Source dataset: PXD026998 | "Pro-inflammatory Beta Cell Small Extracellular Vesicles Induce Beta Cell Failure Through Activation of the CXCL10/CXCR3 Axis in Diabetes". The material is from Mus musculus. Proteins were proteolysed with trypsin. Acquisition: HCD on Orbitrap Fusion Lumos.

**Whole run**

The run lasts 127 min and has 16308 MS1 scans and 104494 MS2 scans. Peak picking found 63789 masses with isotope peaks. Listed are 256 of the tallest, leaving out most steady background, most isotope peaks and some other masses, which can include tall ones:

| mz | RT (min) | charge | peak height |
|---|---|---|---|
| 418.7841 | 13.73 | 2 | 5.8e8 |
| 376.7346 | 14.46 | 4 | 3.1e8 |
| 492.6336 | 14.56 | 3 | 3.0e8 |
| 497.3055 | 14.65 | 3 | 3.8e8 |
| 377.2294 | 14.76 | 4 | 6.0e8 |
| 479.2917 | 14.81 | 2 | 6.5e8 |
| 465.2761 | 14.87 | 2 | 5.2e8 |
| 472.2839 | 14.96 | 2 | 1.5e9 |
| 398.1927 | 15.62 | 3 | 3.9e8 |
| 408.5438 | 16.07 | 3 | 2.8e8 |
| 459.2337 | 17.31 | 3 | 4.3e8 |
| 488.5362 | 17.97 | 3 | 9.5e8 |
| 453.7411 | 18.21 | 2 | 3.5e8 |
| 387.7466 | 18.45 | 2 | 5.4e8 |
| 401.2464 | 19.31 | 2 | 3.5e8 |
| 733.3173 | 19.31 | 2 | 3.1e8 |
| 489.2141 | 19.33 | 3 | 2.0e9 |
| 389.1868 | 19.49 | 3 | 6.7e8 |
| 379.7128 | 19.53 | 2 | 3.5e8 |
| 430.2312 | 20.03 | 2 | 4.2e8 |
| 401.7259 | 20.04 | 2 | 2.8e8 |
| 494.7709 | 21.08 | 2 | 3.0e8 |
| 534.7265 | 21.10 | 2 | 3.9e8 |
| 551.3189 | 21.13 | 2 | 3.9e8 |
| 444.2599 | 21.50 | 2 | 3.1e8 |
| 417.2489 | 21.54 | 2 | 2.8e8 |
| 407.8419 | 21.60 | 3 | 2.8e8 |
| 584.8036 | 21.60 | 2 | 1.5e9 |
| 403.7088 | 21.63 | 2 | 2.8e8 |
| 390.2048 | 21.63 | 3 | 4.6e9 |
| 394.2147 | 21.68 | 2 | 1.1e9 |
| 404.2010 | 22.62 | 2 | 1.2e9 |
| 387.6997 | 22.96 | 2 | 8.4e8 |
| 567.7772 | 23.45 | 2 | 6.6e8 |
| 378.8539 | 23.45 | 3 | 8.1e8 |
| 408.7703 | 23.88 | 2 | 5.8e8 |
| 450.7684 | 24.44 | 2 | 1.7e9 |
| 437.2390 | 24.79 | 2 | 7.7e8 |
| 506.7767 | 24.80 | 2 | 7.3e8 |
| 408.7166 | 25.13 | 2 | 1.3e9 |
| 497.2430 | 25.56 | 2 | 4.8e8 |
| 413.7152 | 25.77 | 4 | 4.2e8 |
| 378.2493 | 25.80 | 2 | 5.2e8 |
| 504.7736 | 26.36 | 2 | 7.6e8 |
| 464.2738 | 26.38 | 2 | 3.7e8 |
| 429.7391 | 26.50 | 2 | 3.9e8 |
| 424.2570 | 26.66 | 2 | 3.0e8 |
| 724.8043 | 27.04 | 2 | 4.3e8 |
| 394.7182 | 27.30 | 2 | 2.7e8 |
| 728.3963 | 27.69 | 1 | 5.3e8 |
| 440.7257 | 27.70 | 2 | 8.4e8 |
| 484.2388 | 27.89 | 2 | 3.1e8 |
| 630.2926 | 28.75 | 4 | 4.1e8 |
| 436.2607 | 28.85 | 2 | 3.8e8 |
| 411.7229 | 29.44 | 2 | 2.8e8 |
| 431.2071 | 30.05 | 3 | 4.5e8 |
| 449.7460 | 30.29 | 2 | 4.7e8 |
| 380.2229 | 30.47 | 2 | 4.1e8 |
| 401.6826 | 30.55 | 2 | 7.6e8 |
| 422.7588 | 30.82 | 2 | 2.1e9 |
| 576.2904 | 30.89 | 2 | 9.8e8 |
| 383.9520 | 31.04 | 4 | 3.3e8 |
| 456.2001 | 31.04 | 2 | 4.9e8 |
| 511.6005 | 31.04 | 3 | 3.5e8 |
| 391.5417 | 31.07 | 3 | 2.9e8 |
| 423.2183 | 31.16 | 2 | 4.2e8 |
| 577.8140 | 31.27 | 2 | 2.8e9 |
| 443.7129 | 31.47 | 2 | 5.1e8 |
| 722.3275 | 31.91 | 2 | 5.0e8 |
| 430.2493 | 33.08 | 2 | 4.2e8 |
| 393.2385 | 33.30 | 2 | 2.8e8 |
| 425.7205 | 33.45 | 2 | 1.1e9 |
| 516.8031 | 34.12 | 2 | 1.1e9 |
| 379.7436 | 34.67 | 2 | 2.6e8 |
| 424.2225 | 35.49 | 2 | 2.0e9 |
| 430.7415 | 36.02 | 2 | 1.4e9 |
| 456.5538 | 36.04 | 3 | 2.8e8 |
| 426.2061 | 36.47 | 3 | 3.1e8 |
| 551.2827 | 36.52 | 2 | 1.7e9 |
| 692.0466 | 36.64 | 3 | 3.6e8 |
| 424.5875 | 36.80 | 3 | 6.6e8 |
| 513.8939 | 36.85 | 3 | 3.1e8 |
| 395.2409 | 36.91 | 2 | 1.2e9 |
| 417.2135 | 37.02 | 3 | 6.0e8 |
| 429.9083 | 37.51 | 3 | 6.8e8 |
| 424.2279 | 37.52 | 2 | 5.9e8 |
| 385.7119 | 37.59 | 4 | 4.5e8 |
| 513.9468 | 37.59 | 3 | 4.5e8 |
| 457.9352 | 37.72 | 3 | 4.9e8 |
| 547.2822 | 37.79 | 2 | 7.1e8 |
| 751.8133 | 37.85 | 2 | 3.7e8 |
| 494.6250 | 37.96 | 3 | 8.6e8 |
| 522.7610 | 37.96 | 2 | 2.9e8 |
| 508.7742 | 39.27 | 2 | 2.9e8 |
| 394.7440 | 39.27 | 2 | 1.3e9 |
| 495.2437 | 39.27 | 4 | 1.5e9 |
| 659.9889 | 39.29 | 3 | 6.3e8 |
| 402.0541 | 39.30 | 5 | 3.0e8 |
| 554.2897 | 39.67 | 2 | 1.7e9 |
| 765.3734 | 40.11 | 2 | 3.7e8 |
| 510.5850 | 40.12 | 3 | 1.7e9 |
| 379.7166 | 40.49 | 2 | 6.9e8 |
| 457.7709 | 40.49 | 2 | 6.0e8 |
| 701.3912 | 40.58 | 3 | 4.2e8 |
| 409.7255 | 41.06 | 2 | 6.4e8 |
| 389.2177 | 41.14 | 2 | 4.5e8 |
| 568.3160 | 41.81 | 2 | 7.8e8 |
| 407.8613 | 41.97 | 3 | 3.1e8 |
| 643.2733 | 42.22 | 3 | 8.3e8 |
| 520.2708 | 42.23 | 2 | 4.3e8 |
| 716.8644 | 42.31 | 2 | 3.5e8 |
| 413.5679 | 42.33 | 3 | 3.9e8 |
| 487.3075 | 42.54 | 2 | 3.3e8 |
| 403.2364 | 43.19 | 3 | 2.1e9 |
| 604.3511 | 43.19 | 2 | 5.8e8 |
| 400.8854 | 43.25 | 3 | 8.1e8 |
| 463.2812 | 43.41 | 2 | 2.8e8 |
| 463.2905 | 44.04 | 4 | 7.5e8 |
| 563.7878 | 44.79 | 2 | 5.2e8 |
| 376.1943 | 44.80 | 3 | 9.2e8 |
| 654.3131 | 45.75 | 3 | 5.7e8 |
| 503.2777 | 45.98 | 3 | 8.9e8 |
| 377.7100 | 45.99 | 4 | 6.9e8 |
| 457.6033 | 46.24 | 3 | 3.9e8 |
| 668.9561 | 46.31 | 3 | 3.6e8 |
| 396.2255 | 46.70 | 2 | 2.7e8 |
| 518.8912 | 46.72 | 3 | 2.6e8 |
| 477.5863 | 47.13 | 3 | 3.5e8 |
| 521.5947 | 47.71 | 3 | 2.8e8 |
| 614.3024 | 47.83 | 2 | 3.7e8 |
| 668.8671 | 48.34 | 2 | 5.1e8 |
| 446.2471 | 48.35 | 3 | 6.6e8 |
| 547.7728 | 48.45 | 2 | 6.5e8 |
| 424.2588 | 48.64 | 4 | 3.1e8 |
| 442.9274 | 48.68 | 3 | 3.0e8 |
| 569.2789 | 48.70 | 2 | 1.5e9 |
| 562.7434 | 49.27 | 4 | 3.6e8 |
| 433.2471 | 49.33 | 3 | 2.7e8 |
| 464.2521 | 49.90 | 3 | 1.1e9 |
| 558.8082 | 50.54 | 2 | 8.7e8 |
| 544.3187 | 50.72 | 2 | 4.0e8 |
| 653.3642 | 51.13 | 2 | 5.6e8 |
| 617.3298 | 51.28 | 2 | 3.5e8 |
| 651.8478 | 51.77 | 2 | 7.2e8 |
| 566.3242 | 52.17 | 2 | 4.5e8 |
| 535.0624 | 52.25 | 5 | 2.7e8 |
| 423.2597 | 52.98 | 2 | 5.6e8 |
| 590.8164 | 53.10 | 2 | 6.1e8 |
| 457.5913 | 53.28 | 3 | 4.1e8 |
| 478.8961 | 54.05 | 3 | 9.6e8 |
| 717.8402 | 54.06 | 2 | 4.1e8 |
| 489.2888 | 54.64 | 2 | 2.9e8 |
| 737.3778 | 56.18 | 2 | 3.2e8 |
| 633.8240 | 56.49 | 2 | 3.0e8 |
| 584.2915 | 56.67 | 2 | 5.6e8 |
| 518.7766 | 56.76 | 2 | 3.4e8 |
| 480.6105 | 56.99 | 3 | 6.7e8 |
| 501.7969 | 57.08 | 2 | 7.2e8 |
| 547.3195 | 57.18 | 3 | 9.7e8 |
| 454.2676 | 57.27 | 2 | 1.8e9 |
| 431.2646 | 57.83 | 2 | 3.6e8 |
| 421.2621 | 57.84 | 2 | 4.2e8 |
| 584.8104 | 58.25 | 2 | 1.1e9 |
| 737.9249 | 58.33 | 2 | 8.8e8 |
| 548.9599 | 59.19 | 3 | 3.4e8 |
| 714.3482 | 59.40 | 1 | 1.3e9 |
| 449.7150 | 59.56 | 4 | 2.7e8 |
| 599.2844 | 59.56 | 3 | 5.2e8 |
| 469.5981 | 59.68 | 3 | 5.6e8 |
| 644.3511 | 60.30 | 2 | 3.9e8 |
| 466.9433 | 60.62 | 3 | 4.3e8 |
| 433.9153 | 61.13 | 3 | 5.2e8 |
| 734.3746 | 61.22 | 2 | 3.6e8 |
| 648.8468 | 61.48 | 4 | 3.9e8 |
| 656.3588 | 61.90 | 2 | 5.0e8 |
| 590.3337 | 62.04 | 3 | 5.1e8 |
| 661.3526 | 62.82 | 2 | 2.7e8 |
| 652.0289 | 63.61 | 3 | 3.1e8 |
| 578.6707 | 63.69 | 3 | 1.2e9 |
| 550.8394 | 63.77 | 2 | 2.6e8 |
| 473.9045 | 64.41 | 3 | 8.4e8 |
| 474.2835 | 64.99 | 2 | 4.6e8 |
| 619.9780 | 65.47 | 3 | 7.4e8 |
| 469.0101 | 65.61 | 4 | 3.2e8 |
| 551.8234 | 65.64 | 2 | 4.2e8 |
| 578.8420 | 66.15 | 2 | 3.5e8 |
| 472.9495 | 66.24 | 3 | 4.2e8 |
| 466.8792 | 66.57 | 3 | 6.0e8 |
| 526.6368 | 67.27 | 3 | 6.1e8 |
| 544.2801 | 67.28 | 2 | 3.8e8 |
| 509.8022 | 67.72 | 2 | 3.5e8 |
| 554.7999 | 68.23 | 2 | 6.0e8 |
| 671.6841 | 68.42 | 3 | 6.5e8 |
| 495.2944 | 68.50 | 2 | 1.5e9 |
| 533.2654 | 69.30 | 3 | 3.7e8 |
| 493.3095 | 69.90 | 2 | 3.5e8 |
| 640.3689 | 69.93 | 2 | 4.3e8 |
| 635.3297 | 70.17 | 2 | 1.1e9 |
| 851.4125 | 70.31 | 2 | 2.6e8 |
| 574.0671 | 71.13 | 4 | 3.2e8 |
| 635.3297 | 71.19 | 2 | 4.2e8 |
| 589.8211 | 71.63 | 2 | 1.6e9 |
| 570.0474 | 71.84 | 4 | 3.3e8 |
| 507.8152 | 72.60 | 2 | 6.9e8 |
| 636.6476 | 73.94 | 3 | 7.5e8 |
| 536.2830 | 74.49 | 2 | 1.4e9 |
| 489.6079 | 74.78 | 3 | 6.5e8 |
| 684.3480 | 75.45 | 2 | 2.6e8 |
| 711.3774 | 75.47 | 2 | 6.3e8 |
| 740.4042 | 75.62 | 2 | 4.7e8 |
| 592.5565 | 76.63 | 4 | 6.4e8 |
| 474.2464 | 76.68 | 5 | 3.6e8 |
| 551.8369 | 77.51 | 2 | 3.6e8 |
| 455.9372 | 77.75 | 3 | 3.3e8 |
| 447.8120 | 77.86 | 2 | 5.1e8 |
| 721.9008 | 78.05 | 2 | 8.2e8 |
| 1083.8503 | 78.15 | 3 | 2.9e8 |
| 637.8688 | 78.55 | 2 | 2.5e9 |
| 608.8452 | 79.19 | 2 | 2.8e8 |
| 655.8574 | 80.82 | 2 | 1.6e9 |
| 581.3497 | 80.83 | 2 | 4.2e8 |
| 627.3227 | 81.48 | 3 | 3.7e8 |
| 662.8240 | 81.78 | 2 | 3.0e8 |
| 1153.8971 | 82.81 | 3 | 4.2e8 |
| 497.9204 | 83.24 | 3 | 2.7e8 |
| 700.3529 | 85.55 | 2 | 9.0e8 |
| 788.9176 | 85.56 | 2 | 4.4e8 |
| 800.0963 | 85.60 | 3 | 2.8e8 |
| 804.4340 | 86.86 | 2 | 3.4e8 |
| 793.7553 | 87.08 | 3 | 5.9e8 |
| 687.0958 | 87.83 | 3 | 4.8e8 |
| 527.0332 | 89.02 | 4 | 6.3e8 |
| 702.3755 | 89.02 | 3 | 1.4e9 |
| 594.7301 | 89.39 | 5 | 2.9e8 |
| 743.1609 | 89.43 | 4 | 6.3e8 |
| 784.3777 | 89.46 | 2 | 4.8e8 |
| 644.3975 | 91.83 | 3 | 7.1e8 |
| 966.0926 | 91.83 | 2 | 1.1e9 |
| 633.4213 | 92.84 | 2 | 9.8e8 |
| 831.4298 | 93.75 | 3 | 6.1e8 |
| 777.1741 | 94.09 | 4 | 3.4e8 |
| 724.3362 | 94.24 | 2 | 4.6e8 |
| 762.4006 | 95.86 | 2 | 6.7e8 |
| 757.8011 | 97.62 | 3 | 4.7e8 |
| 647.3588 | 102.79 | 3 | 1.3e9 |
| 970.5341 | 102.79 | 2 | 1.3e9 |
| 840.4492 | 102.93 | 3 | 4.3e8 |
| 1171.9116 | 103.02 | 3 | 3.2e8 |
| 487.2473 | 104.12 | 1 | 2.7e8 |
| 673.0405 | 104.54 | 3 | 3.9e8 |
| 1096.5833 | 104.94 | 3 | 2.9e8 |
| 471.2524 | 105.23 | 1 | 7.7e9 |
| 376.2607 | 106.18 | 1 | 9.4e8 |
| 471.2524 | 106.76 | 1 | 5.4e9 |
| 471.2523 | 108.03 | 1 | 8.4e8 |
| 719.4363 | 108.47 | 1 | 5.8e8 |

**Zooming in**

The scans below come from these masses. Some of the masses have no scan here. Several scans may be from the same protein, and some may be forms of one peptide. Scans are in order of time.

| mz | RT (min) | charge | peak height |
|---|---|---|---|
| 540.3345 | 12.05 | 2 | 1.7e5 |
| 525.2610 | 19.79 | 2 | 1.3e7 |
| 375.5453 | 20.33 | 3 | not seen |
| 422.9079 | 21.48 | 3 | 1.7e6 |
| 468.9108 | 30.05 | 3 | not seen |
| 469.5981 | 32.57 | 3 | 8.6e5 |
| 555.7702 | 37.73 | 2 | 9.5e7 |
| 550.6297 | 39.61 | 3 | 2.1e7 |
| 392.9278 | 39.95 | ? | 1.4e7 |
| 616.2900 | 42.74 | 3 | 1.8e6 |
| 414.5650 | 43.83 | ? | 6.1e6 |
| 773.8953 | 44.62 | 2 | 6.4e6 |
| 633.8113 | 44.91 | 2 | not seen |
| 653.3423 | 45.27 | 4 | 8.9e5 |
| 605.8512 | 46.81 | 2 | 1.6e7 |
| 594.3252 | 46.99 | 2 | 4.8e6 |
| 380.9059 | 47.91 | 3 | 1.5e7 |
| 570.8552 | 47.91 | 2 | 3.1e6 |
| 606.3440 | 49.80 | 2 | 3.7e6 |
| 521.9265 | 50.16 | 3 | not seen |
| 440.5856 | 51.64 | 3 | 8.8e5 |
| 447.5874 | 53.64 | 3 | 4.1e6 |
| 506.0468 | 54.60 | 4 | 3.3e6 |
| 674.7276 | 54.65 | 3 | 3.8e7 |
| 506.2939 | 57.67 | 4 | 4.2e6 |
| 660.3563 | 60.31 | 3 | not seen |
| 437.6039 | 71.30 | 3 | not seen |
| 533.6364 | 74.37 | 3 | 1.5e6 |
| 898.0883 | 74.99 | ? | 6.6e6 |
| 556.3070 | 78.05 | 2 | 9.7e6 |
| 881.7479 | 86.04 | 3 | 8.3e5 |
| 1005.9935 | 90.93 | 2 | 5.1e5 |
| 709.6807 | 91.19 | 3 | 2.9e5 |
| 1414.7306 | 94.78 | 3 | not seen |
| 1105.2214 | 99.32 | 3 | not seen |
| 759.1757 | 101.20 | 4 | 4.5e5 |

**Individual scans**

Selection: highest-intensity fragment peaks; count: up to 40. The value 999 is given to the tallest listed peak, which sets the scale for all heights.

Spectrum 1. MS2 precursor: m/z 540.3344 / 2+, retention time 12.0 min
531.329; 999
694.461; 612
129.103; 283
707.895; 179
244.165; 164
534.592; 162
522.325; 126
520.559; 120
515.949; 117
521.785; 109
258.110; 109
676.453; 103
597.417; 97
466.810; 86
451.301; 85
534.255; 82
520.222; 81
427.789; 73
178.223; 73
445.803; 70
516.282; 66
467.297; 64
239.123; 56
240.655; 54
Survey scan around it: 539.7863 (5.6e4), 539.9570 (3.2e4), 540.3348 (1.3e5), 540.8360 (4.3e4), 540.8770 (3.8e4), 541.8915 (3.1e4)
Best candidate: EQKPPKKPK (confident, 98%)
Source protein: Methyl-CpG-binding protein 2 (Mecp2, Q9Z2D6)
Assigned peaks: 129.103 -> y1-18; 244.165 -> y2; 258.110 -> b2; 451.301 -> int. KPPK; 467.297 -> y8-17^2; 531.329 -> precursor-18^2; 597.417 -> y5; 694.461 -> y6

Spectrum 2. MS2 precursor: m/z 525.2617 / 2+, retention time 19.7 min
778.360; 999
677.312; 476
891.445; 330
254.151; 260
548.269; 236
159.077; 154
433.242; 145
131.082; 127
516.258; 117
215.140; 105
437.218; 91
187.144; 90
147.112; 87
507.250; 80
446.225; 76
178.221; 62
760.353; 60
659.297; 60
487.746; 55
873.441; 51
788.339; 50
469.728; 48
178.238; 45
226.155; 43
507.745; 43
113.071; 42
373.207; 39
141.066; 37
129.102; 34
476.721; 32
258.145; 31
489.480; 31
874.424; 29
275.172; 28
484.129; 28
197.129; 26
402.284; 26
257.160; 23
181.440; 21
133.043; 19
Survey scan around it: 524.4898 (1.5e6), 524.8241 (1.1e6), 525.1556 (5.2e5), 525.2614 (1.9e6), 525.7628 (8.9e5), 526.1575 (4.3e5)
Best candidate: GTLTEDGTQK (confident, 99%)
Assigned peaks: 129.102 -> y1-18; 131.082 -> a2; 141.066 -> b2-18; 147.112 -> y1; 159.077 -> b2; 187.144 -> int. TL-28; 197.129 -> int. TL-18; 215.140 -> int. TL; 254.151 -> b3-18; 257.160 -> y2-18; 258.145 -> y2-17; 275.172 -> y2; 373.207 -> b4; 433.242 -> y4; 437.218 -> y8-18^2; 446.225 -> y8^2; 487.746 -> y9-18^2; 516.258 -> precursor-18^2; 548.269 -> y5; 659.297 -> y6-18; 677.312 -> y6; 760.353 -> y7-18; 778.360 -> y7; 873.441 -> y8-18; 874.424 -> y8-17; 891.445 -> y8

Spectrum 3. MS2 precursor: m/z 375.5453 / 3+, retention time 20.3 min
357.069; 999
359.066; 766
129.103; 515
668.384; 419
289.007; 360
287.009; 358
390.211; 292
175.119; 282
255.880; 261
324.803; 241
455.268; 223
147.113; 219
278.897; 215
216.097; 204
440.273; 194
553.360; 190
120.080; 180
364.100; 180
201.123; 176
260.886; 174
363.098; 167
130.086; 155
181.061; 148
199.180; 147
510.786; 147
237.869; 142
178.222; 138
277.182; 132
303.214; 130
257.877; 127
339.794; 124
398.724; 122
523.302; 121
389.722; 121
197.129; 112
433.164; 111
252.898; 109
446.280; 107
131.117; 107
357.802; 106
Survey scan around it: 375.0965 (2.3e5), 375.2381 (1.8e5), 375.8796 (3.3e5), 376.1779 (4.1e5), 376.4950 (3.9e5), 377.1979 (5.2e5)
Best candidate: SQLQDLHRK (confident, 99%)
Source protein: Apoptotic protease-activating factor 1 (Apaf1, O88879)
Assigned peaks: 129.103 -> y1-18; 130.086 -> y1-17; 147.113 -> y1; 216.097 -> b2; 277.182 -> y4^2; 303.214 -> y2; 389.722 -> y6-18^2; 390.211 -> y6-17^2; 398.724 -> y6^2; 440.273 -> y3; 455.268 -> y7^2; 510.786 -> y8-17^2; 553.360 -> y4; 668.384 -> y5

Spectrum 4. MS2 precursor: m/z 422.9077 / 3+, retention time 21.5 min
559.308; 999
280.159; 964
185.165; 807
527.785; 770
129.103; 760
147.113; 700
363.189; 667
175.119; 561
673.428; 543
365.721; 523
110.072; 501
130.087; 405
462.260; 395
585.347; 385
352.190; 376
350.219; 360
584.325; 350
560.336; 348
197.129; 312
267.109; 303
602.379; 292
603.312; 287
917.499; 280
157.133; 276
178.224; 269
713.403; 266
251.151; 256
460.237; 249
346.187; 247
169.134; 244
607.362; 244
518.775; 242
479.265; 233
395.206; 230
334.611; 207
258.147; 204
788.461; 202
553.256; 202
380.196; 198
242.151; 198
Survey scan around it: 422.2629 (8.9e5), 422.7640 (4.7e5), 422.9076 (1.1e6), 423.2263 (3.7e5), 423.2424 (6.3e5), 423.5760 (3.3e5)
Best candidate: VLHEKTPVSEK (confident, 99%)
Assigned peaks: 110.072 -> imm(H); 129.103 -> y1-18; 130.087 -> y1-17; 147.113 -> y1; 169.134 -> int. PV-28; 185.165 -> a2; 197.129 -> int. PV; 251.151 -> int. LH; 258.147 -> y2-18; 267.109 -> int. HE; 280.159 -> y5^2; 350.219 -> b3; 352.190 -> y9^3; 363.189 -> y3; 380.196 -> int. LHE; 395.206 -> int. HEK; 462.260 -> y4; 479.265 -> b4; 518.775 -> y9-18^2; 527.785 -> y9^2; 559.308 -> y5; 584.325 -> y10^2; 607.362 -> b5; 788.461 -> y7; 917.499 -> y8

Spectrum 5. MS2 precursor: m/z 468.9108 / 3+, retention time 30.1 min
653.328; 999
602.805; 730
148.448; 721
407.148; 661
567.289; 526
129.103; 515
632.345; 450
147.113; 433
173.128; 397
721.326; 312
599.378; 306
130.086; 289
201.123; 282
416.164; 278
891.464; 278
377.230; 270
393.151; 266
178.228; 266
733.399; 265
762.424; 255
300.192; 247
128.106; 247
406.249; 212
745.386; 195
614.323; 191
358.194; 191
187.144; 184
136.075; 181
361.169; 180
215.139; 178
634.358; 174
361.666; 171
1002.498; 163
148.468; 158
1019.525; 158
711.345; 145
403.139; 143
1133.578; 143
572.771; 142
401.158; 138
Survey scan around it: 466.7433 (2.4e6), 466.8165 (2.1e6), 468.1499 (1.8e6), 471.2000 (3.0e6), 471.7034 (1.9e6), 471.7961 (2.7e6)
Best candidate: VTANQEQIDKMK (confident, 99%)
Source protein: X-ray repair cross-complementing protein 6 (Xrcc6, P23475)
Assigned peaks: 129.103 -> y1-18; 130.086 -> y1-17; 147.113 -> y1; 173.128 -> a2; 201.123 -> b2; 406.249 -> y3; 567.289 -> y9^2; 602.805 -> y10^2; 634.358 -> y5; 653.328 -> y11^2; 745.386 -> y6-17; 762.424 -> y6; 891.464 -> y7; 1002.498 -> y8-17; 1019.525 -> y8; 1133.578 -> y9

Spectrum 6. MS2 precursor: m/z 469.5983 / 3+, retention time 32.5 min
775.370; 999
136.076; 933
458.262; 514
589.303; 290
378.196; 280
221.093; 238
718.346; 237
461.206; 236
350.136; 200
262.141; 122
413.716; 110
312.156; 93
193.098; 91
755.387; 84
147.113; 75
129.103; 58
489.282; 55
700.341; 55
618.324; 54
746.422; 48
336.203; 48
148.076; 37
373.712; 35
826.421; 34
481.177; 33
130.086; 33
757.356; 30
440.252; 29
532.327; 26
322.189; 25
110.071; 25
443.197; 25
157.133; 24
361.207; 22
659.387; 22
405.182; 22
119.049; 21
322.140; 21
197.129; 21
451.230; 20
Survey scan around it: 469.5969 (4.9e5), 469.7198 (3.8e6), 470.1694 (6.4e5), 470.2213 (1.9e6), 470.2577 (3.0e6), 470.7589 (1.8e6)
Best candidate: HVVPVESGLGREK (fairly confident, 90%)
Source protein: Apoptotic protease-activating factor 1 (Apaf1, O88879)
Assigned peaks: 110.071 -> imm(H); 129.103 -> y1-18; 130.086 -> y1-17; 147.113 -> y1; 336.203 -> b3; 373.712 -> y7^2; 489.282 -> y4; 532.327 -> b5; 659.387 -> y6; 746.422 -> y7
Further peaks fit a co-eluting peptide: YGEMPVDK, charge 2, m/z 469.72; its peaks: 221.093 -> b2; 262.141 -> y2; 350.136 -> b3; 361.207 -> y3; 458.262 -> y4; 481.177 -> b4; 589.303 -> y5; 718.346 -> y6; 775.370 -> y7

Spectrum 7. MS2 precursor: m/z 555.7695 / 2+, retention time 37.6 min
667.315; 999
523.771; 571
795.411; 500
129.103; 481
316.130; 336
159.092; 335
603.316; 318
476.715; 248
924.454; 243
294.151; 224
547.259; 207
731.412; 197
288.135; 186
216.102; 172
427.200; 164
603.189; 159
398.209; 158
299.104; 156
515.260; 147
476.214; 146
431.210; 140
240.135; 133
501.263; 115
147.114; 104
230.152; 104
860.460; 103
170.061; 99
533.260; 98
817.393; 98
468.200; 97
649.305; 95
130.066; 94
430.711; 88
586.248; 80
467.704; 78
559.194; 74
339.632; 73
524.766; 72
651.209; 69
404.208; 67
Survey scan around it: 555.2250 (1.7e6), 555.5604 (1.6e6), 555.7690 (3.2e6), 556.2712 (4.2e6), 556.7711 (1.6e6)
Best candidate: WEKPFEM[+15.9949]K (confident, 99%)
Assigned peaks: 129.103 -> y1-18; 147.114 -> y1; 159.092 -> imm(W); 230.152 -> y2-64; 288.135 -> a2; 294.151 -> y2; 316.130 -> b2; 398.209 -> y6^2; 427.200 -> b3-17; 523.771 -> precursor-64^2; 547.259 -> precursor-17^2; 603.316 -> y5-64; 649.305 -> y5-18; 667.315 -> y5; 731.412 -> y6-64; 795.411 -> y6; 817.393 -> b6; 860.460 -> y7-64; 924.454 -> y7

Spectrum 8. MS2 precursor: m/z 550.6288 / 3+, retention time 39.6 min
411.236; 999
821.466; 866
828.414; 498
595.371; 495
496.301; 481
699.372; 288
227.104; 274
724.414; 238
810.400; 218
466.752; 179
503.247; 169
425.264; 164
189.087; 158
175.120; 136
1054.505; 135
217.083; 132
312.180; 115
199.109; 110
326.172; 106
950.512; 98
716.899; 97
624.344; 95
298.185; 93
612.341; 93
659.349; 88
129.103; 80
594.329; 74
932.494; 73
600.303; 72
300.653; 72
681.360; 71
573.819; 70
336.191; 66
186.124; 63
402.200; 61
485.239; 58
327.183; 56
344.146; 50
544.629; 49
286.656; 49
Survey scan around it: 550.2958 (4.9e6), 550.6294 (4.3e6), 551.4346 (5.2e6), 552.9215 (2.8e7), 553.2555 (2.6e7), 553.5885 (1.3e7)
Best candidate: DTGKTPVEPEVAIHR as its M+1 isotope (fairly confident, 90%)
Source protein: Small ribosomal subunit protein uS10 (Rps20, P60867)
Assigned peaks: 175.120 -> y1; 186.124 -> int. GK; 189.087 -> a2; 199.109 -> int. TP; 217.083 -> b2; 227.104 -> int. EP; 298.185 -> y5^2; 300.653 -> b6^2; 312.180 -> y2; 326.172 -> int. PVE; 402.200 -> b4; 411.236 -> y7^2; 425.264 -> y3; 466.752 -> y8-18^2; 485.239 -> b5-18; 496.301 -> y4; 503.247 -> b5; 573.819 -> y10^2; 595.371 -> y5; 600.303 -> b6; 624.344 -> y11^2; 681.360 -> b7-18; 699.372 -> b7; 716.899 -> y13^2; 724.414 -> y6; 810.400 -> b8-18; 821.466 -> y7; 828.414 -> b8; 932.494 -> y8-18; 950.512 -> y8; 1054.505 -> b10

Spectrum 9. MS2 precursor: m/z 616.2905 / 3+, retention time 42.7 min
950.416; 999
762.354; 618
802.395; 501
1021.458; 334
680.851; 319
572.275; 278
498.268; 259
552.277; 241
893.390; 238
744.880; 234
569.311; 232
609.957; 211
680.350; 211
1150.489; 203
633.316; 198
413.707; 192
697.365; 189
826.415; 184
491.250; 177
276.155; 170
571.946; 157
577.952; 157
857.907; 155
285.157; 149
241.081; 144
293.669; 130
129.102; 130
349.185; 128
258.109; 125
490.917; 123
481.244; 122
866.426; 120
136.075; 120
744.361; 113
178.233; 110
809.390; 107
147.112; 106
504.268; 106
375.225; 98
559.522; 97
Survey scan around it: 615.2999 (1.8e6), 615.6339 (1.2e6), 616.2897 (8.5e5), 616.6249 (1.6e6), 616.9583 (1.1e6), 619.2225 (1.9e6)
Best candidate: QLQQAQEAGMEEEVEK (confident, 99%)
Source protein: Flap endonuclease 1 (Fen1, P39749)
Assigned peaks: 129.102 -> y1-18; 147.112 -> y1; 258.109 -> int. QE; 276.155 -> y2; 375.225 -> y3; 481.244 -> b4-17; 498.268 -> b4; 504.268 -> y4; 552.277 -> b5-17; 569.311 -> b5; 633.316 -> y5; 697.365 -> b6; 762.354 -> y6; 809.390 -> b7-17; 826.415 -> b7; 893.390 -> y7; 950.416 -> y8; 1021.458 -> y9; 1150.489 -> y10

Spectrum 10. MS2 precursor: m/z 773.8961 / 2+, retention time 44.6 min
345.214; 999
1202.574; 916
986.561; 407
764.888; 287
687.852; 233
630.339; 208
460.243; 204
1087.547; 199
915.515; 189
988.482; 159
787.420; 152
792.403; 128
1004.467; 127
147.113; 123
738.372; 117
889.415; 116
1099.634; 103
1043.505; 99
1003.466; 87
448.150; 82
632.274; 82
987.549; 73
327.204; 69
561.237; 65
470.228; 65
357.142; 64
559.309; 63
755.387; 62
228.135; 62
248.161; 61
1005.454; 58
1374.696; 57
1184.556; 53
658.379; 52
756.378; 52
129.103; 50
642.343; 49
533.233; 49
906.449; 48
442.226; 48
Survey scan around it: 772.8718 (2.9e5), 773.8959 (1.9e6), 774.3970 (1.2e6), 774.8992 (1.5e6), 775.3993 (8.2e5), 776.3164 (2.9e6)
Best candidate: ATDC[+57.0215]IAKEVVDPTK (confident, 99%)
Assigned peaks: 129.103 -> y1-18; 147.113 -> y1; 248.161 -> y2; 327.204 -> y3-18; 345.214 -> y3; 442.226 -> y4-18; 448.150 -> b4; 460.243 -> y4; 559.309 -> y5; 561.237 -> b5; 630.339 -> y11^2; 632.274 -> b6; 658.379 -> y6; 687.852 -> y12^2; 738.372 -> y13^2; 764.888 -> precursor-18^2; 787.420 -> y7; 889.415 -> b8; 915.515 -> y8; 986.561 -> y9; 988.482 -> b9; 1087.547 -> b10; 1099.634 -> y10; 1184.556 -> b11-18; 1202.574 -> b11; 1374.696 -> y12

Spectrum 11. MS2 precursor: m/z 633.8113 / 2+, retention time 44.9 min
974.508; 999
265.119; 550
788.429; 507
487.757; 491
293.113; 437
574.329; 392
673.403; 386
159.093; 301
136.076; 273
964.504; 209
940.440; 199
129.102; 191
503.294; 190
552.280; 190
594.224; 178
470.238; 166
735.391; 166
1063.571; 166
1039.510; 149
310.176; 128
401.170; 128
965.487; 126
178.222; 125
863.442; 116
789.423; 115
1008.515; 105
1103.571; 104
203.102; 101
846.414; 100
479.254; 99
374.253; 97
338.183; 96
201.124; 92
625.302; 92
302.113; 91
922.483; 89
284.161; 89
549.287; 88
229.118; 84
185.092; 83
Best candidate: YEWDVAEARK (confident, 99%)
Source protein: Elongation factor 2 (Eef2, P58252)
Assigned peaks: 129.102 -> y1-18; 136.076 -> imm(Y); 159.093 -> imm(W); 265.119 -> a2; 293.113 -> b2; 302.113 -> int. WD; 374.253 -> y3; 487.757 -> y8^2; 503.294 -> y4; 552.280 -> y9^2; 574.329 -> y5; 594.224 -> b4; 625.302 -> precursor-17^2; 673.403 -> y6; 788.429 -> y7; 974.508 -> y8

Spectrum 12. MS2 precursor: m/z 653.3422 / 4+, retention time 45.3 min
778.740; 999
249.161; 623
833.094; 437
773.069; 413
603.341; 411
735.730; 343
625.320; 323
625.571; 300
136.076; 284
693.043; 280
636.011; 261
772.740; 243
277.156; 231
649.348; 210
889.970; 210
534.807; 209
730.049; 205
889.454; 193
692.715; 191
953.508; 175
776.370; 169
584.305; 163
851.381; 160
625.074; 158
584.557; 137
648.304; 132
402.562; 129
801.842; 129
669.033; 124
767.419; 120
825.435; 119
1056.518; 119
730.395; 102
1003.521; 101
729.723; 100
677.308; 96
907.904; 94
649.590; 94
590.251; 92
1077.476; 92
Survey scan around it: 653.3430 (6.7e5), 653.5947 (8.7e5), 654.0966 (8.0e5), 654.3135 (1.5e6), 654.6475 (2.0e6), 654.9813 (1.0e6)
Best candidate: LYEEAVKEDNTIHWTRPQKPR (confident, 99%)
Assigned peaks: 136.076 -> imm(Y); 249.161 -> a2; 277.156 -> b2; 402.562 -> y9^3; 534.807 -> y8^2; 584.305 -> y19^4; 584.557 -> y19^4 iso1; 603.341 -> y9^2; 625.074 -> y20^4; 625.320 -> y20^4 iso1; 625.571 -> y20^4 iso2; 636.011 -> y15^3; 669.033 -> y16^3; 692.715 -> y17^3; 735.730 -> y18^3; 767.419 -> y12^2; 778.740 -> y19^3; 833.094 -> y20^3; 889.454 -> y14^2; 953.508 -> y15^2

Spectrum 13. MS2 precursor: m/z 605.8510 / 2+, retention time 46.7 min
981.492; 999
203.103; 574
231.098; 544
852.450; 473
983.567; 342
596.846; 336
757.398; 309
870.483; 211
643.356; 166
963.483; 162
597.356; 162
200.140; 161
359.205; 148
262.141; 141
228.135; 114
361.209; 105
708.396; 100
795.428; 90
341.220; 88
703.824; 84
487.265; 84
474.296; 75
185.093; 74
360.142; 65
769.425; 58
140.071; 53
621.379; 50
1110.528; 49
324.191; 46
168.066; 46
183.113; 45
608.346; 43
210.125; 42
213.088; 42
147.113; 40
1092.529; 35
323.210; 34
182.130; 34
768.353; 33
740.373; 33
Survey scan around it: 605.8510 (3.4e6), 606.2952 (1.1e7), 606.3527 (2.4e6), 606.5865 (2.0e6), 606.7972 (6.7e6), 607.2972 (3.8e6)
Best candidate: QVLLNGVQPSR (confident, 99%)
Assigned peaks: 200.140 -> a2; 210.125 -> b2-18; 228.135 -> b2; 323.210 -> b3-18; 324.191 -> b3-17; 341.220 -> b3; 359.205 -> y3; 487.265 -> y4; 596.846 -> precursor-18^2; 608.346 -> b6-17; 643.356 -> y6; 740.373 -> y7-17; 757.398 -> y7; 870.483 -> y8; 983.567 -> y9
Further peaks fit a co-eluting peptide: TEEGSSFLVDK, charge 2, m/z 606.30; its peaks: 147.113 -> y1; 231.098 -> b2; 262.141 -> y2; 360.142 -> b3; 361.209 -> y3; 474.296 -> y4; 708.396 -> y6; 795.428 -> y7; 852.450 -> y8; 981.492 -> y9

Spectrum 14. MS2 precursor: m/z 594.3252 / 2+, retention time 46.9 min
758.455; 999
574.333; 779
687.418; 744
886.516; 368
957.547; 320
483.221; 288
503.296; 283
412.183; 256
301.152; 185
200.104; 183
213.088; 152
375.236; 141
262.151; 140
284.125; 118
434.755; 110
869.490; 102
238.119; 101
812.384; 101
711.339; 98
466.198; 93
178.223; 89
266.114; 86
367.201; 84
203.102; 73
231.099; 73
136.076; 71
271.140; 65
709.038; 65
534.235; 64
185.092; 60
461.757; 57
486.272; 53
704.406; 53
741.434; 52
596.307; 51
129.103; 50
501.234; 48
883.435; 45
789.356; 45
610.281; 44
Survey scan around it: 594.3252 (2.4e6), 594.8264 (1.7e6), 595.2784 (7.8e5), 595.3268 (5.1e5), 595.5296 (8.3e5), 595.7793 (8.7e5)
Best candidate: ETAQALAQLSR (confident, 99%)
Assigned peaks: 200.104 -> int. AQ; 203.102 -> a2; 213.088 -> b2-18; 231.099 -> b2; 262.151 -> y2; 271.140 -> int. AQA; 284.125 -> b3-18; 301.152 -> int. TAQ; 375.236 -> y3; 412.183 -> b4-18; 434.755 -> y8-18^2; 483.221 -> b5-18; 486.272 -> y4-17; 501.234 -> b5; 503.296 -> y4; 574.333 -> y5; 596.307 -> b6-18; 687.418 -> y6; 741.434 -> y7-17; 758.455 -> y7; 869.490 -> y8-17; 886.516 -> y8; 957.547 -> y9

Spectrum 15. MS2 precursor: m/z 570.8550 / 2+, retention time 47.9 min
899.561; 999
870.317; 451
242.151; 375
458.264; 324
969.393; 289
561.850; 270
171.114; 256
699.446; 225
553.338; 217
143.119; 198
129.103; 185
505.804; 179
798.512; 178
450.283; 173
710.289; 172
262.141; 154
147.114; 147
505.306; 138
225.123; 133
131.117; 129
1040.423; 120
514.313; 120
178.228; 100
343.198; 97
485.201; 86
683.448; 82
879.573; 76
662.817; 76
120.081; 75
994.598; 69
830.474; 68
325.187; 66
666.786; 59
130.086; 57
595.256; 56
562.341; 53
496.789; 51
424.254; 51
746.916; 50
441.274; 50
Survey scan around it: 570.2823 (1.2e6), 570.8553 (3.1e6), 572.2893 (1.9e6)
Best candidate: LQTVKLPVDK (confident, 99%)
Assigned peaks: 129.103 -> y1-18; 130.086 -> y1-17; 147.114 -> y1; 225.123 -> b2-17; 242.151 -> b2; 262.141 -> y2; 325.187 -> b3-18; 343.198 -> b3; 424.254 -> b4-18; 441.274 -> y8-18^2; 450.283 -> y8^2; 458.264 -> y4; 505.306 -> y9-18^2; 505.804 -> y9-17^2; 514.313 -> y9^2; 553.338 -> b5-17; 561.850 -> precursor-18^2; 562.341 -> precursor-17^2; 683.448 -> b6; 699.446 -> y6; 798.512 -> y7; 879.573 -> b8; 899.561 -> y8; 994.598 -> b9

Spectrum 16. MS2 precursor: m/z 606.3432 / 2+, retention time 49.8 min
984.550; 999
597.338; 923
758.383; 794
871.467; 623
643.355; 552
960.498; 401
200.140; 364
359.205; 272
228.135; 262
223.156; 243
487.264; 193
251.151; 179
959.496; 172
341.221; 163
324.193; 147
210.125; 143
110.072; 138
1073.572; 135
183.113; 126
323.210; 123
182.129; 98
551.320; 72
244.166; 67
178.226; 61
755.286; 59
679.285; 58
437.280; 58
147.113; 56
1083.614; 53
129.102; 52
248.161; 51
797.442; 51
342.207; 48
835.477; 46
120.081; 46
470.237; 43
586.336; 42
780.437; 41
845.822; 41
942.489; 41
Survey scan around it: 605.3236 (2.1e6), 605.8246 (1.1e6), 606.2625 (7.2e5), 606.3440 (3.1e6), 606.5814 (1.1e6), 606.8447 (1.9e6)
Against scan 13, the neutral mass is about 0.98 Da heavier. Shared peaks include that scan's b2, b3, y3, y4 and y6. Moved by the same mass: scan 13's y7 to 758.383, y8 to 871.467, y9 to 984.550.
Best candidate: QVLLN[+0.9840]GVQPSR (confident, 99%)
Assigned peaks: 200.140 -> a2; 210.125 -> b2-18; 228.135 -> b2; 323.210 -> b3-18; 324.193 -> b3-17; 341.221 -> b3; 342.207 -> int. LLN[+0.9840]; 359.205 -> y3; 437.280 -> b4-17; 470.237 -> y4-17; 487.264 -> y4; 551.320 -> b5-18; 586.336 -> y5; 597.338 -> precursor-18^2; 643.355 -> y6; 758.383 -> y7; 835.477 -> b8-18; 871.467 -> y8; 984.550 -> y9; 1083.614 -> y10

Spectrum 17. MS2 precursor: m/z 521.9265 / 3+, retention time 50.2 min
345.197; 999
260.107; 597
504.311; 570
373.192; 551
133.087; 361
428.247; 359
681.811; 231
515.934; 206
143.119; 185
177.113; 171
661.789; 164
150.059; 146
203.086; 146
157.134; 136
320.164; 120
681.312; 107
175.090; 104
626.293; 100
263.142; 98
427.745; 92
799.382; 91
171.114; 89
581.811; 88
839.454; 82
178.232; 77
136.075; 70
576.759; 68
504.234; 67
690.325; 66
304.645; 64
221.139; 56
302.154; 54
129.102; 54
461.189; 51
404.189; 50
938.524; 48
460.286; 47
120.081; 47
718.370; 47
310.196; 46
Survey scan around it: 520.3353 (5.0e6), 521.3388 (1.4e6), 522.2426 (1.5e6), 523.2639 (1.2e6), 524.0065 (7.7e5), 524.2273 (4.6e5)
Best candidate: ALQVSEHADYAGFR (fairly confident, 90%)
Source protein: Structural maintenance of chromosomes flexible hinge domain-containing protein 1 (Smchd1, Q6P5D8)
Assigned peaks: 120.081 -> imm(F); 136.075 -> imm(Y); 157.134 -> a2; 576.759 -> y10^2; 626.293 -> y11^2; 681.312 -> y12-18^2; 681.811 -> y12-17^2; 690.325 -> y12^2; 799.382 -> y7

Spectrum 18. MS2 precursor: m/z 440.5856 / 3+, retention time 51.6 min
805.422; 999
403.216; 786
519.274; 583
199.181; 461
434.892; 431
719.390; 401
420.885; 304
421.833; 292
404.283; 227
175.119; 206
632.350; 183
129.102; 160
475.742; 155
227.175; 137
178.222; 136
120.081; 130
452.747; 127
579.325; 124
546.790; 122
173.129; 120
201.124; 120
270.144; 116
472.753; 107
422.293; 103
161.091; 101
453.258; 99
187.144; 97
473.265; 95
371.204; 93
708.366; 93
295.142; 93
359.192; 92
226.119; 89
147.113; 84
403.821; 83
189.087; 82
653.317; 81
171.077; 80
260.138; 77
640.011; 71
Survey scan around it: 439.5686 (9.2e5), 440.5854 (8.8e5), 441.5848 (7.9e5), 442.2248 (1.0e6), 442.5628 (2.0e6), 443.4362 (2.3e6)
Best candidate: LLTSVPEEKFR as its M+1 isotope (confident, 99%)
Source protein: Proenkephalin-B (Pdyn, O35852)
Assigned peaks: 120.081 -> imm(F); 161.091 -> int. TS-28; 171.077 -> int. TS-18; 175.119 -> y1; 189.087 -> int. TS; 199.181 -> a2; 227.175 -> b2; 403.216 -> y6^2; 452.747 -> y7^2; 546.790 -> y9^2; 579.325 -> y4; 708.366 -> y5; 805.422 -> y6

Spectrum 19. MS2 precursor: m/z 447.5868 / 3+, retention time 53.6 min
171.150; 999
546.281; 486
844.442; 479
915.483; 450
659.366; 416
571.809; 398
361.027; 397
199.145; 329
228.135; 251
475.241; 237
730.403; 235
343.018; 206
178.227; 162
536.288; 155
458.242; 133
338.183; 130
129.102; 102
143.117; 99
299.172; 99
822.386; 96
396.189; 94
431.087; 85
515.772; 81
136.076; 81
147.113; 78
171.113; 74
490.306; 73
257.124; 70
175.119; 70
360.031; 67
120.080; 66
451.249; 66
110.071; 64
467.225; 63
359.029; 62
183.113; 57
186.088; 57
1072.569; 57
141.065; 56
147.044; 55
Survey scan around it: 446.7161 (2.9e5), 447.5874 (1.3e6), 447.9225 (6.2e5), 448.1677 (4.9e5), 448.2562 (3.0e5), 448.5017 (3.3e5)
Best candidate: VVAGVANALAHRY (confident, 99%)
Assigned peaks: 110.071 -> imm(H); 136.076 -> imm(Y); 143.117 -> int. VA-28; 171.113 -> int. VA; 171.150 -> a2; 186.088 -> int. AN; 199.145 -> b2; 228.135 -> int. VAG; 257.124 -> int. ANA; 299.172 -> int. NAL; 338.183 -> y2; 458.242 -> y8^2; 475.241 -> y3; 536.288 -> y10^2; 546.281 -> y4; 571.809 -> y11^2; 659.366 -> y5; 730.403 -> y6; 844.442 -> y7; 915.483 -> y8

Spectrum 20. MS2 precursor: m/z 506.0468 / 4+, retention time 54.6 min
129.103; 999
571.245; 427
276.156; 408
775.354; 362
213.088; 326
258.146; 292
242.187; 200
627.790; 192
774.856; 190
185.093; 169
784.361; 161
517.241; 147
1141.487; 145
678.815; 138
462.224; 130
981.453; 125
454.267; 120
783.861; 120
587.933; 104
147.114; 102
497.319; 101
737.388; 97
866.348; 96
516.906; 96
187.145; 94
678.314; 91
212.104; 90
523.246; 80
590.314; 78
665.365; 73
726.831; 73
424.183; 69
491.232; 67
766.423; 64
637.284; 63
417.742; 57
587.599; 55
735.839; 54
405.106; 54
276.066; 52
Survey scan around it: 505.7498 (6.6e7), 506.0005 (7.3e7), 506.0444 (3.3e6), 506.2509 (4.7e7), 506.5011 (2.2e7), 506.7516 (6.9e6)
Best candidate: RQVLLNGVQPSRADALVGK (tentative, 60%)
Assigned peaks: 129.103 -> y1-18; 147.114 -> y1; 497.319 -> b4

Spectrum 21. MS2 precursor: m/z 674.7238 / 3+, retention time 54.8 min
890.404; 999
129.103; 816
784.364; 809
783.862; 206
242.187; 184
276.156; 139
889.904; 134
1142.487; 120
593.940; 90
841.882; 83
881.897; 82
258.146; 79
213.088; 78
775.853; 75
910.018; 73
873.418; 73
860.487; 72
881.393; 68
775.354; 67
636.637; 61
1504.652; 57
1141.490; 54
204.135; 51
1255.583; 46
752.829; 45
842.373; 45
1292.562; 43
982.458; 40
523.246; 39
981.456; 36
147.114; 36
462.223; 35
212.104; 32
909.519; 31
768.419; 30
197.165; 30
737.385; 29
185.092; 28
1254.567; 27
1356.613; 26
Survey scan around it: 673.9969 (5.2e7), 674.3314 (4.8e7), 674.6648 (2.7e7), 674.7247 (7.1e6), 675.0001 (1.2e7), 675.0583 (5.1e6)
Best candidate: RQVLLN[+0.9840]GVQPSRADALVGK (tentative, 40%)
Assigned peaks: 129.103 -> y1-18; 147.114 -> y1; 204.135 -> y2; 768.419 -> b14^2; 860.487 -> b16^2; 910.018 -> b17^2

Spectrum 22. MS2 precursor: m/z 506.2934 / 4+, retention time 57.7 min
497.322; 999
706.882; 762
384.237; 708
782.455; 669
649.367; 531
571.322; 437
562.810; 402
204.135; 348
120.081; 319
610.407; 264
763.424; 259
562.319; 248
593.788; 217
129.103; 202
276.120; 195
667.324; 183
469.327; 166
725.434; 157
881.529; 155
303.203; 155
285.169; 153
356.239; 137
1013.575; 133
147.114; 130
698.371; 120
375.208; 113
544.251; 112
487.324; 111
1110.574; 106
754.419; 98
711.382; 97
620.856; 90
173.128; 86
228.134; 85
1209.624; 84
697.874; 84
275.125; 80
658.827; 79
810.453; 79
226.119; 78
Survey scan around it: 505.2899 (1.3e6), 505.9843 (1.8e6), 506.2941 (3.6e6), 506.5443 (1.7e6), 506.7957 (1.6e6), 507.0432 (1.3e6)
Best candidate: RQVLLN[+0.9840]GVQPSRADALVGK (confident, 99%)
Assigned peaks: 129.103 -> y1-18; 147.114 -> y1; 204.135 -> y2; 226.119 -> int. QP; 228.134 -> int. QV; 285.169 -> b2; 303.203 -> y3; 356.239 -> a3; 384.237 -> b3; 469.327 -> a4; 487.324 -> y5; 497.322 -> b4; 562.319 -> y11-18^2; 562.810 -> y11-17^2; 571.322 -> y11^2; 610.407 -> b5; 620.856 -> y12^2; 649.367 -> y13^2; 697.874 -> y14-18^2; 698.371 -> y14-17^2; 706.882 -> y14^2; 725.434 -> b6; 754.419 -> y15-18^2; 763.424 -> y15^2; 782.455 -> b7; 881.529 -> b8; 1013.575 -> y10

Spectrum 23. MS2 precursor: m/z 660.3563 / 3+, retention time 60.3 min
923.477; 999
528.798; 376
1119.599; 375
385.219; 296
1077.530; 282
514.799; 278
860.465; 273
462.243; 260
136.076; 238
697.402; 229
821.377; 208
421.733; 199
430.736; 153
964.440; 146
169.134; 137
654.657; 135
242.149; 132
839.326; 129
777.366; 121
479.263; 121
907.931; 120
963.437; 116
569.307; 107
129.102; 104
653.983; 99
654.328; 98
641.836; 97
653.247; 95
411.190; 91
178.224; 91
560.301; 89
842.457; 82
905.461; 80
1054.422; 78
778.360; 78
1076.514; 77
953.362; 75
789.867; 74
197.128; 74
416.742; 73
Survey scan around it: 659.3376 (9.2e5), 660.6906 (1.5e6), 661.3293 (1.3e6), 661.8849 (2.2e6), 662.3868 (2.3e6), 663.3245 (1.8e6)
Best candidate: RLDPSKYPVPENWLHK (fairly confident, 90%)
Source protein: Flap endonuclease 1 (Fen1, P39749)
Assigned peaks: 129.102 -> y1-18; 136.076 -> imm(Y); 169.134 -> int. PV-28; 197.128 -> int. PV; 385.219 -> b3; 421.733 -> b7-18^2; 430.736 -> b7^2; 462.243 -> y7^2; 479.263 -> b8^2; 528.798 -> b9^2; 560.301 -> y9^2; 569.307 -> b5; 697.402 -> b6; 777.366 -> int. PENWLH; 842.457 -> b7-18; 860.465 -> b7; 905.461 -> y7-18; 923.477 -> y7; 1119.599 -> y9

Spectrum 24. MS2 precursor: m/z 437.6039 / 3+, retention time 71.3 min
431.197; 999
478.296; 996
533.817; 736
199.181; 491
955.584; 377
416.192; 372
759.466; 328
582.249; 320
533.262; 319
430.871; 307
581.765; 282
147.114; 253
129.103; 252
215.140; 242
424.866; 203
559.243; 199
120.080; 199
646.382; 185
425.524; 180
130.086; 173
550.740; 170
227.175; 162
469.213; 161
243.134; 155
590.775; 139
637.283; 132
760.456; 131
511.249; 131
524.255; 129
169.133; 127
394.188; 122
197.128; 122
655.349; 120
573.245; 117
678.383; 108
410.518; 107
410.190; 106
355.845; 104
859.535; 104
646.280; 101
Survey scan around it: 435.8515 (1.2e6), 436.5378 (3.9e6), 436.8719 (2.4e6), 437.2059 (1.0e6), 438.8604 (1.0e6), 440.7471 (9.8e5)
Best candidate: LLEPVLKELEK (confident, 99%)
Source protein: Proenkephalin-B (Pdyn, O35852)
Assigned peaks: 129.103 -> y1-18; 130.086 -> y1-17; 147.114 -> y1; 199.181 -> a2; 227.175 -> b2; 478.296 -> y8^2; 533.817 -> y9-18^2; 646.382 -> y5; 759.466 -> y6; 955.584 -> y8

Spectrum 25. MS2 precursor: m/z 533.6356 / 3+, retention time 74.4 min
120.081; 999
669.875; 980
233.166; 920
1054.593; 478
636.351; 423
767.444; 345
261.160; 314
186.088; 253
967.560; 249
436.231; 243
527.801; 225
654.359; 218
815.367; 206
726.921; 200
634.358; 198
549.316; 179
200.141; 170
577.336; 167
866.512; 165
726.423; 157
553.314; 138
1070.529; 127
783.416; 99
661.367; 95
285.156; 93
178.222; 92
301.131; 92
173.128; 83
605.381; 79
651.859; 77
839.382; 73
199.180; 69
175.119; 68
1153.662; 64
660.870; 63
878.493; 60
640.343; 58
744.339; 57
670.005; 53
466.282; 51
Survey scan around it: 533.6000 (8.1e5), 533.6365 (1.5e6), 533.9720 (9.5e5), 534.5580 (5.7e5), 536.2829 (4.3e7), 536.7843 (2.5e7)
Best candidate: FLANVSTVLTSKYR (confident, 99%)
Assigned peaks: 120.081 -> imm(F); 175.119 -> y1; 186.088 -> int. AN; 233.166 -> a2; 261.160 -> b2; 285.156 -> int. ANV; 466.282 -> y3; 527.801 -> y9^2; 553.314 -> y4; 577.336 -> y10^2; 634.358 -> y11^2; 636.351 -> y5-18; 654.359 -> y5; 660.870 -> y12-18^2; 661.367 -> y12-17^2; 669.875 -> y12^2; 726.423 -> y13^2; 726.921 -> y13^2 iso1; 767.444 -> y6; 866.512 -> y7; 967.560 -> y8; 1054.593 -> y9; 1153.662 -> y10
Further peaks fit a co-eluting peptide: NLYHSEAFSINFR, charge 3, m/z 533.27; its peaks: 436.231 -> y3; 549.316 -> y4; 744.339 -> b6; 783.416 -> y6; 815.367 -> b7; 1070.529 -> y9

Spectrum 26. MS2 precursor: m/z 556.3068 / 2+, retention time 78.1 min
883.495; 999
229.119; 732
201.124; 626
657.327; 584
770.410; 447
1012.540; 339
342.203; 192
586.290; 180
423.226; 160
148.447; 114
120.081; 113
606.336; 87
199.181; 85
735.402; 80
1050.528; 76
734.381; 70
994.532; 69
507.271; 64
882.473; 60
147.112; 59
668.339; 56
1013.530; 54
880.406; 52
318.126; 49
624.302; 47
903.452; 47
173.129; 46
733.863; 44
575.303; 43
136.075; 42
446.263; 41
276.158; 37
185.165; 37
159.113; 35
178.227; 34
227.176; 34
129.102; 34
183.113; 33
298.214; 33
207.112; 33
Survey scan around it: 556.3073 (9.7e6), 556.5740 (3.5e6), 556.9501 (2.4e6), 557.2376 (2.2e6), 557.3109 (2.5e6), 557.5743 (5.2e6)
Best candidate: VELIAYFEK (confident, 99%)
Source protein: Methyl-CpG-binding protein 2 (Mecp2, Q9Z2D6)
Assigned peaks: 120.081 -> imm(F); 129.102 -> y1-18; 136.075 -> imm(Y); 147.112 -> y1; 199.181 -> int. LI-28; 201.124 -> a2; 227.176 -> int. LI; 229.119 -> b2; 276.158 -> y2; 298.214 -> int. LIA; 342.203 -> b3; 423.226 -> y3; 586.290 -> y4; 657.327 -> y5; 770.410 -> y6; 883.495 -> y7; 994.532 -> y8-18; 1012.540 -> y8

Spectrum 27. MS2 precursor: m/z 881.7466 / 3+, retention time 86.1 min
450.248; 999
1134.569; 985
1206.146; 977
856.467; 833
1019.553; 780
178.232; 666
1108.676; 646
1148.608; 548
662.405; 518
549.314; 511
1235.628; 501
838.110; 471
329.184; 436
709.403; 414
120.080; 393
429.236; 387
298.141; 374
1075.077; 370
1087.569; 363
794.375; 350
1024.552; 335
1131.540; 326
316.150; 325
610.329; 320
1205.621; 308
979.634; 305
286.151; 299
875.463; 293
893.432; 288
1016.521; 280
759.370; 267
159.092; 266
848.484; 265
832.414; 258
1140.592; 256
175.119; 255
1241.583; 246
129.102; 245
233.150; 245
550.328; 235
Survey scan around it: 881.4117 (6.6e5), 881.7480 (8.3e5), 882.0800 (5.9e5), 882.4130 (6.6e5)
Best candidate: no confident match

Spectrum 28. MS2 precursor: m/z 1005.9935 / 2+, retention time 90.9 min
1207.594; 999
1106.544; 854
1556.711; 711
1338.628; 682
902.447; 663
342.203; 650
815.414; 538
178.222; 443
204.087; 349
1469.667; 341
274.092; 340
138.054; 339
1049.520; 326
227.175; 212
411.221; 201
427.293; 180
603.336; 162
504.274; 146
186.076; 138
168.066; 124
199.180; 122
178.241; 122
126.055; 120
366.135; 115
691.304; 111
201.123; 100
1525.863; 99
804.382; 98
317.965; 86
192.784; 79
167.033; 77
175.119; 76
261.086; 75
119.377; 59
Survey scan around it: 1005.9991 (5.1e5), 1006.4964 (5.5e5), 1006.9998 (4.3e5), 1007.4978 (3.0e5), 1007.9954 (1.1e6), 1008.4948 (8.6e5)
Best candidate: ILDISMMTGFSPDVEDLK (confident, 99%)
Assigned peaks: 199.180 -> a2; 201.123 -> int. IS; 227.175 -> b2; 342.203 -> b3; 504.274 -> y4; 603.336 -> y5; 815.414 -> y7; 902.447 -> y8; 1049.520 -> y9; 1106.544 -> y10; 1207.594 -> y11; 1338.628 -> y12; 1469.667 -> y13; 1556.711 -> y14

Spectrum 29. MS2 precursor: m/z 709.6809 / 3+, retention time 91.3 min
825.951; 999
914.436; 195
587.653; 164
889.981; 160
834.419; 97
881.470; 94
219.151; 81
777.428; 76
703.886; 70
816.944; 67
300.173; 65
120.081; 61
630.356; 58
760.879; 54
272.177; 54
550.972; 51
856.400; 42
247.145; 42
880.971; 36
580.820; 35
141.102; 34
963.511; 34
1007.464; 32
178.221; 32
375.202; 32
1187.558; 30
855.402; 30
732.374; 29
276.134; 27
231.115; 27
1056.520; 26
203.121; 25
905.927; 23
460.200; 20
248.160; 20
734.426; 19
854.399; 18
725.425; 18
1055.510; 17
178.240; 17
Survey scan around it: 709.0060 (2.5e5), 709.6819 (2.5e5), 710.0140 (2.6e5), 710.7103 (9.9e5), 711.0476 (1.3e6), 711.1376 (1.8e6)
Best candidate: IWC[+57.0215]FGPDGTGPNILTDITK plus a sodium ion in place of a proton (+21.982 Da), site not determined (tentative, 40%)
Source protein: Elongation factor 2 (Eef2, P58252), if the peptide is right
Assigned peaks: 120.081 -> imm(F); 248.160 -> y2; 272.177 -> a2; 300.173 -> b2; 460.200 -> b3; 732.374 -> y14^2; 760.879 -> y15^2; 834.419 -> y16^2; 905.927 -> y17-17^2; 914.436 -> y17^2; 1007.464 -> y18^2

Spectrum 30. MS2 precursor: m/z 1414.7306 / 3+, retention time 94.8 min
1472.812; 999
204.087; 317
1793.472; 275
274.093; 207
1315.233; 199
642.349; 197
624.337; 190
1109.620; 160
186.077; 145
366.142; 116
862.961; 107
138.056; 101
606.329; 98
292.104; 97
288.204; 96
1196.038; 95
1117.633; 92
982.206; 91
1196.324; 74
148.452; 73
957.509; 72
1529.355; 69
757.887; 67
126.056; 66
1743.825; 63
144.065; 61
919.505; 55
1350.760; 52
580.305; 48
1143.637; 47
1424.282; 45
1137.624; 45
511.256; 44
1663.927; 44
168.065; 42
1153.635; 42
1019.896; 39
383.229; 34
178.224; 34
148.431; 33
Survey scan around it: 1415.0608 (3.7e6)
Best candidate: none found

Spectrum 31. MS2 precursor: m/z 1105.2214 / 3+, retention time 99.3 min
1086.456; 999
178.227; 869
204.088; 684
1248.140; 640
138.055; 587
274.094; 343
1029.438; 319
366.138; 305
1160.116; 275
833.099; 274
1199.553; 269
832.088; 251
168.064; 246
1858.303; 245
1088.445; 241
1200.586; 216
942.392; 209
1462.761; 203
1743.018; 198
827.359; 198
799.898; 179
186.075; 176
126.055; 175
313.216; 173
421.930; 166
Best candidate: VLQELGLNQEQFVDLC[+57.0215]ILLGSDYC[+57.0215]ESIR as its M+2 isotope (tentative, 60%)
Source protein: Flap endonuclease 1 (Fen1, P39749), if the peptide is right
Assigned peaks: 827.359 -> y6; 942.392 -> y7; 1029.438 -> y8; 1086.456 -> y9; 1199.553 -> y10

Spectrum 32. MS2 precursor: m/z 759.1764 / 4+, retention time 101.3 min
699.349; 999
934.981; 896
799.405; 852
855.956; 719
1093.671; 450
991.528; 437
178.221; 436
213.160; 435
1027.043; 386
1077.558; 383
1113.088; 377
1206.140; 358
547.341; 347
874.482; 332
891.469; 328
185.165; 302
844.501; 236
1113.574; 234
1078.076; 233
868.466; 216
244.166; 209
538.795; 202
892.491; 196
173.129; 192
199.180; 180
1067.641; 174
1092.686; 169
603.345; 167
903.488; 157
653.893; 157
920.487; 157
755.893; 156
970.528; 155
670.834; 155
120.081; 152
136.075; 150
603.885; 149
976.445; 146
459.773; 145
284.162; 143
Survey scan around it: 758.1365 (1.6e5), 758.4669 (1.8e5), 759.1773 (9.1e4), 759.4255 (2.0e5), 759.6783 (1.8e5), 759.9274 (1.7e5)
Best candidate: VLLSPLSVATALSALSLGAEQRTESNIHR (confident, 99%)
Assigned peaks: 185.165 -> a2; 213.160 -> b2; 670.834 -> y11^2; 699.349 -> y12^2; 755.893 -> y13^2; 799.405 -> y14^2; 855.956 -> y15^2; 874.482 -> y25^3; 891.469 -> y16^2; 903.488 -> y26^3; 934.981 -> y17^2; 991.528 -> y18^2; 1027.043 -> y19^2; 1077.558 -> y20^2; 1113.088 -> y21^2; 1206.140 -> y23^2

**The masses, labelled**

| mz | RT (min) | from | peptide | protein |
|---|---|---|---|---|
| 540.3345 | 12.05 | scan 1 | EQKPPKKPK | Mecp2 |
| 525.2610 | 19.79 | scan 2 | GTLTEDGTQK | - |
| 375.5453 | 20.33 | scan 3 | SQLQDLHRK | Apaf1 |
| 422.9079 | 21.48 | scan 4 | VLHEKTPVSEK | - |
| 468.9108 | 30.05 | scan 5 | VTANQEQIDKMK | Xrcc6 |
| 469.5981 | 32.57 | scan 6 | HVVPVESGLGREK | Apaf1 |
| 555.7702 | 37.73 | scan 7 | WEKPFEM[+15.9949]K | - |
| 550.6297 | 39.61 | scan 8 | DTGKTPVEPEVAIHR as its M+1 isotope | Rps20 |
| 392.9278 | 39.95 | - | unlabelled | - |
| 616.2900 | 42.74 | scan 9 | QLQQAQEAGMEEEVEK | Fen1 |
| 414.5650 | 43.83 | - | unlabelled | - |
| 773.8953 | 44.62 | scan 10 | ATDC[+57.0215]IAKEVVDPTK | - |
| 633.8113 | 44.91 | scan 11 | YEWDVAEARK | Eef2 |
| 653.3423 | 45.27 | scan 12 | LYEEAVKEDNTIHWTRPQKPR | - |
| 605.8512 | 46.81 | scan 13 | QVLLNGVQPSR | - |
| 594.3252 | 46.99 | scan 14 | ETAQALAQLSR | - |
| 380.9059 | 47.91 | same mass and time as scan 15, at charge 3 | LQTVKLPVDK | - |
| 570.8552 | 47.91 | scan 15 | LQTVKLPVDK | - |
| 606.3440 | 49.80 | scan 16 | QVLLN[+0.9840]GVQPSR | - |
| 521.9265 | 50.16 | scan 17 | ALQVSEHADYAGFR | Smchd1 |
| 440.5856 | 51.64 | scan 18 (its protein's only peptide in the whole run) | LLTSVPEEKFR as its M+1 isotope | Pdyn (rests on one peptide) |
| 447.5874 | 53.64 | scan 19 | VVAGVANALAHRY | - |
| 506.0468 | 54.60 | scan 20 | RQVLLNGVQPSRADALVGK (uncertain) | - |
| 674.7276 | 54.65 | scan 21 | RQVLLN[+0.9840]GVQPSRADALVGK (only a guess) | - |
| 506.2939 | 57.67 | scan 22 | RQVLLN[+0.9840]GVQPSRADALVGK | - |
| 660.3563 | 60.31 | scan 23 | RLDPSKYPVPENWLHK | Fen1 |
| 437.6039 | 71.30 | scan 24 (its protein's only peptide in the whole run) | LLEPVLKELEK | Pdyn (rests on one peptide) |
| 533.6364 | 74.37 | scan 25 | FLANVSTVLTSKYR | - |
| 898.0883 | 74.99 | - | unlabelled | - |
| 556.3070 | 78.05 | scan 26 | VELIAYFEK | Mecp2 |
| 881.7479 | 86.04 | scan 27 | unlabelled | - |
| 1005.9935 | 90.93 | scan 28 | ILDISMMTGFSPDVEDLK | - |
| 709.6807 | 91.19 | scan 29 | IWC[+57.0215]FGPDGTGPNILTDITK and a sodium ion in place of a proton (+21.982 Da), position not fixed by the fragments (only a guess) | Eef2, if the peptide is right |
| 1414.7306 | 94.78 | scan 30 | unlabelled | - |
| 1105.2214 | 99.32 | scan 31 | VLQELGLNQEQFVDLC[+57.0215]ILLGSDYC[+57.0215]ESIR as its M+2 isotope (uncertain) | Fen1, if the peptide is right |
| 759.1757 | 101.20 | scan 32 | VLLSPLSVATALSALSLGAEQRTESNIHR | - |

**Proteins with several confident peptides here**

- Scans 1 and 26: 2 peptides of Methyl-CpG-binding protein 2 (Mecp2, Q9Z2D6). These scans cover residues 136-144 and 169-177 of its 484 residues.
- Scans 3 and 6: 2 peptides of Apoptotic protease-activating factor 1 (Apaf1, O88879). These scans cover residues 278-290 and 451-459 of its 1249 residues.
- Scans 9 and 23: 2 peptides of Flap endonuclease 1 (Fen1, P39749). These scans cover residues 108-123 and 260-275 of its 378 residues. Scan 31 may belong here too.
- Scans 18 and 24: 2 peptides of Proenkephalin-B (Pdyn, O35852). These scans cover residues 99-109 and 112-122 of its 248 residues.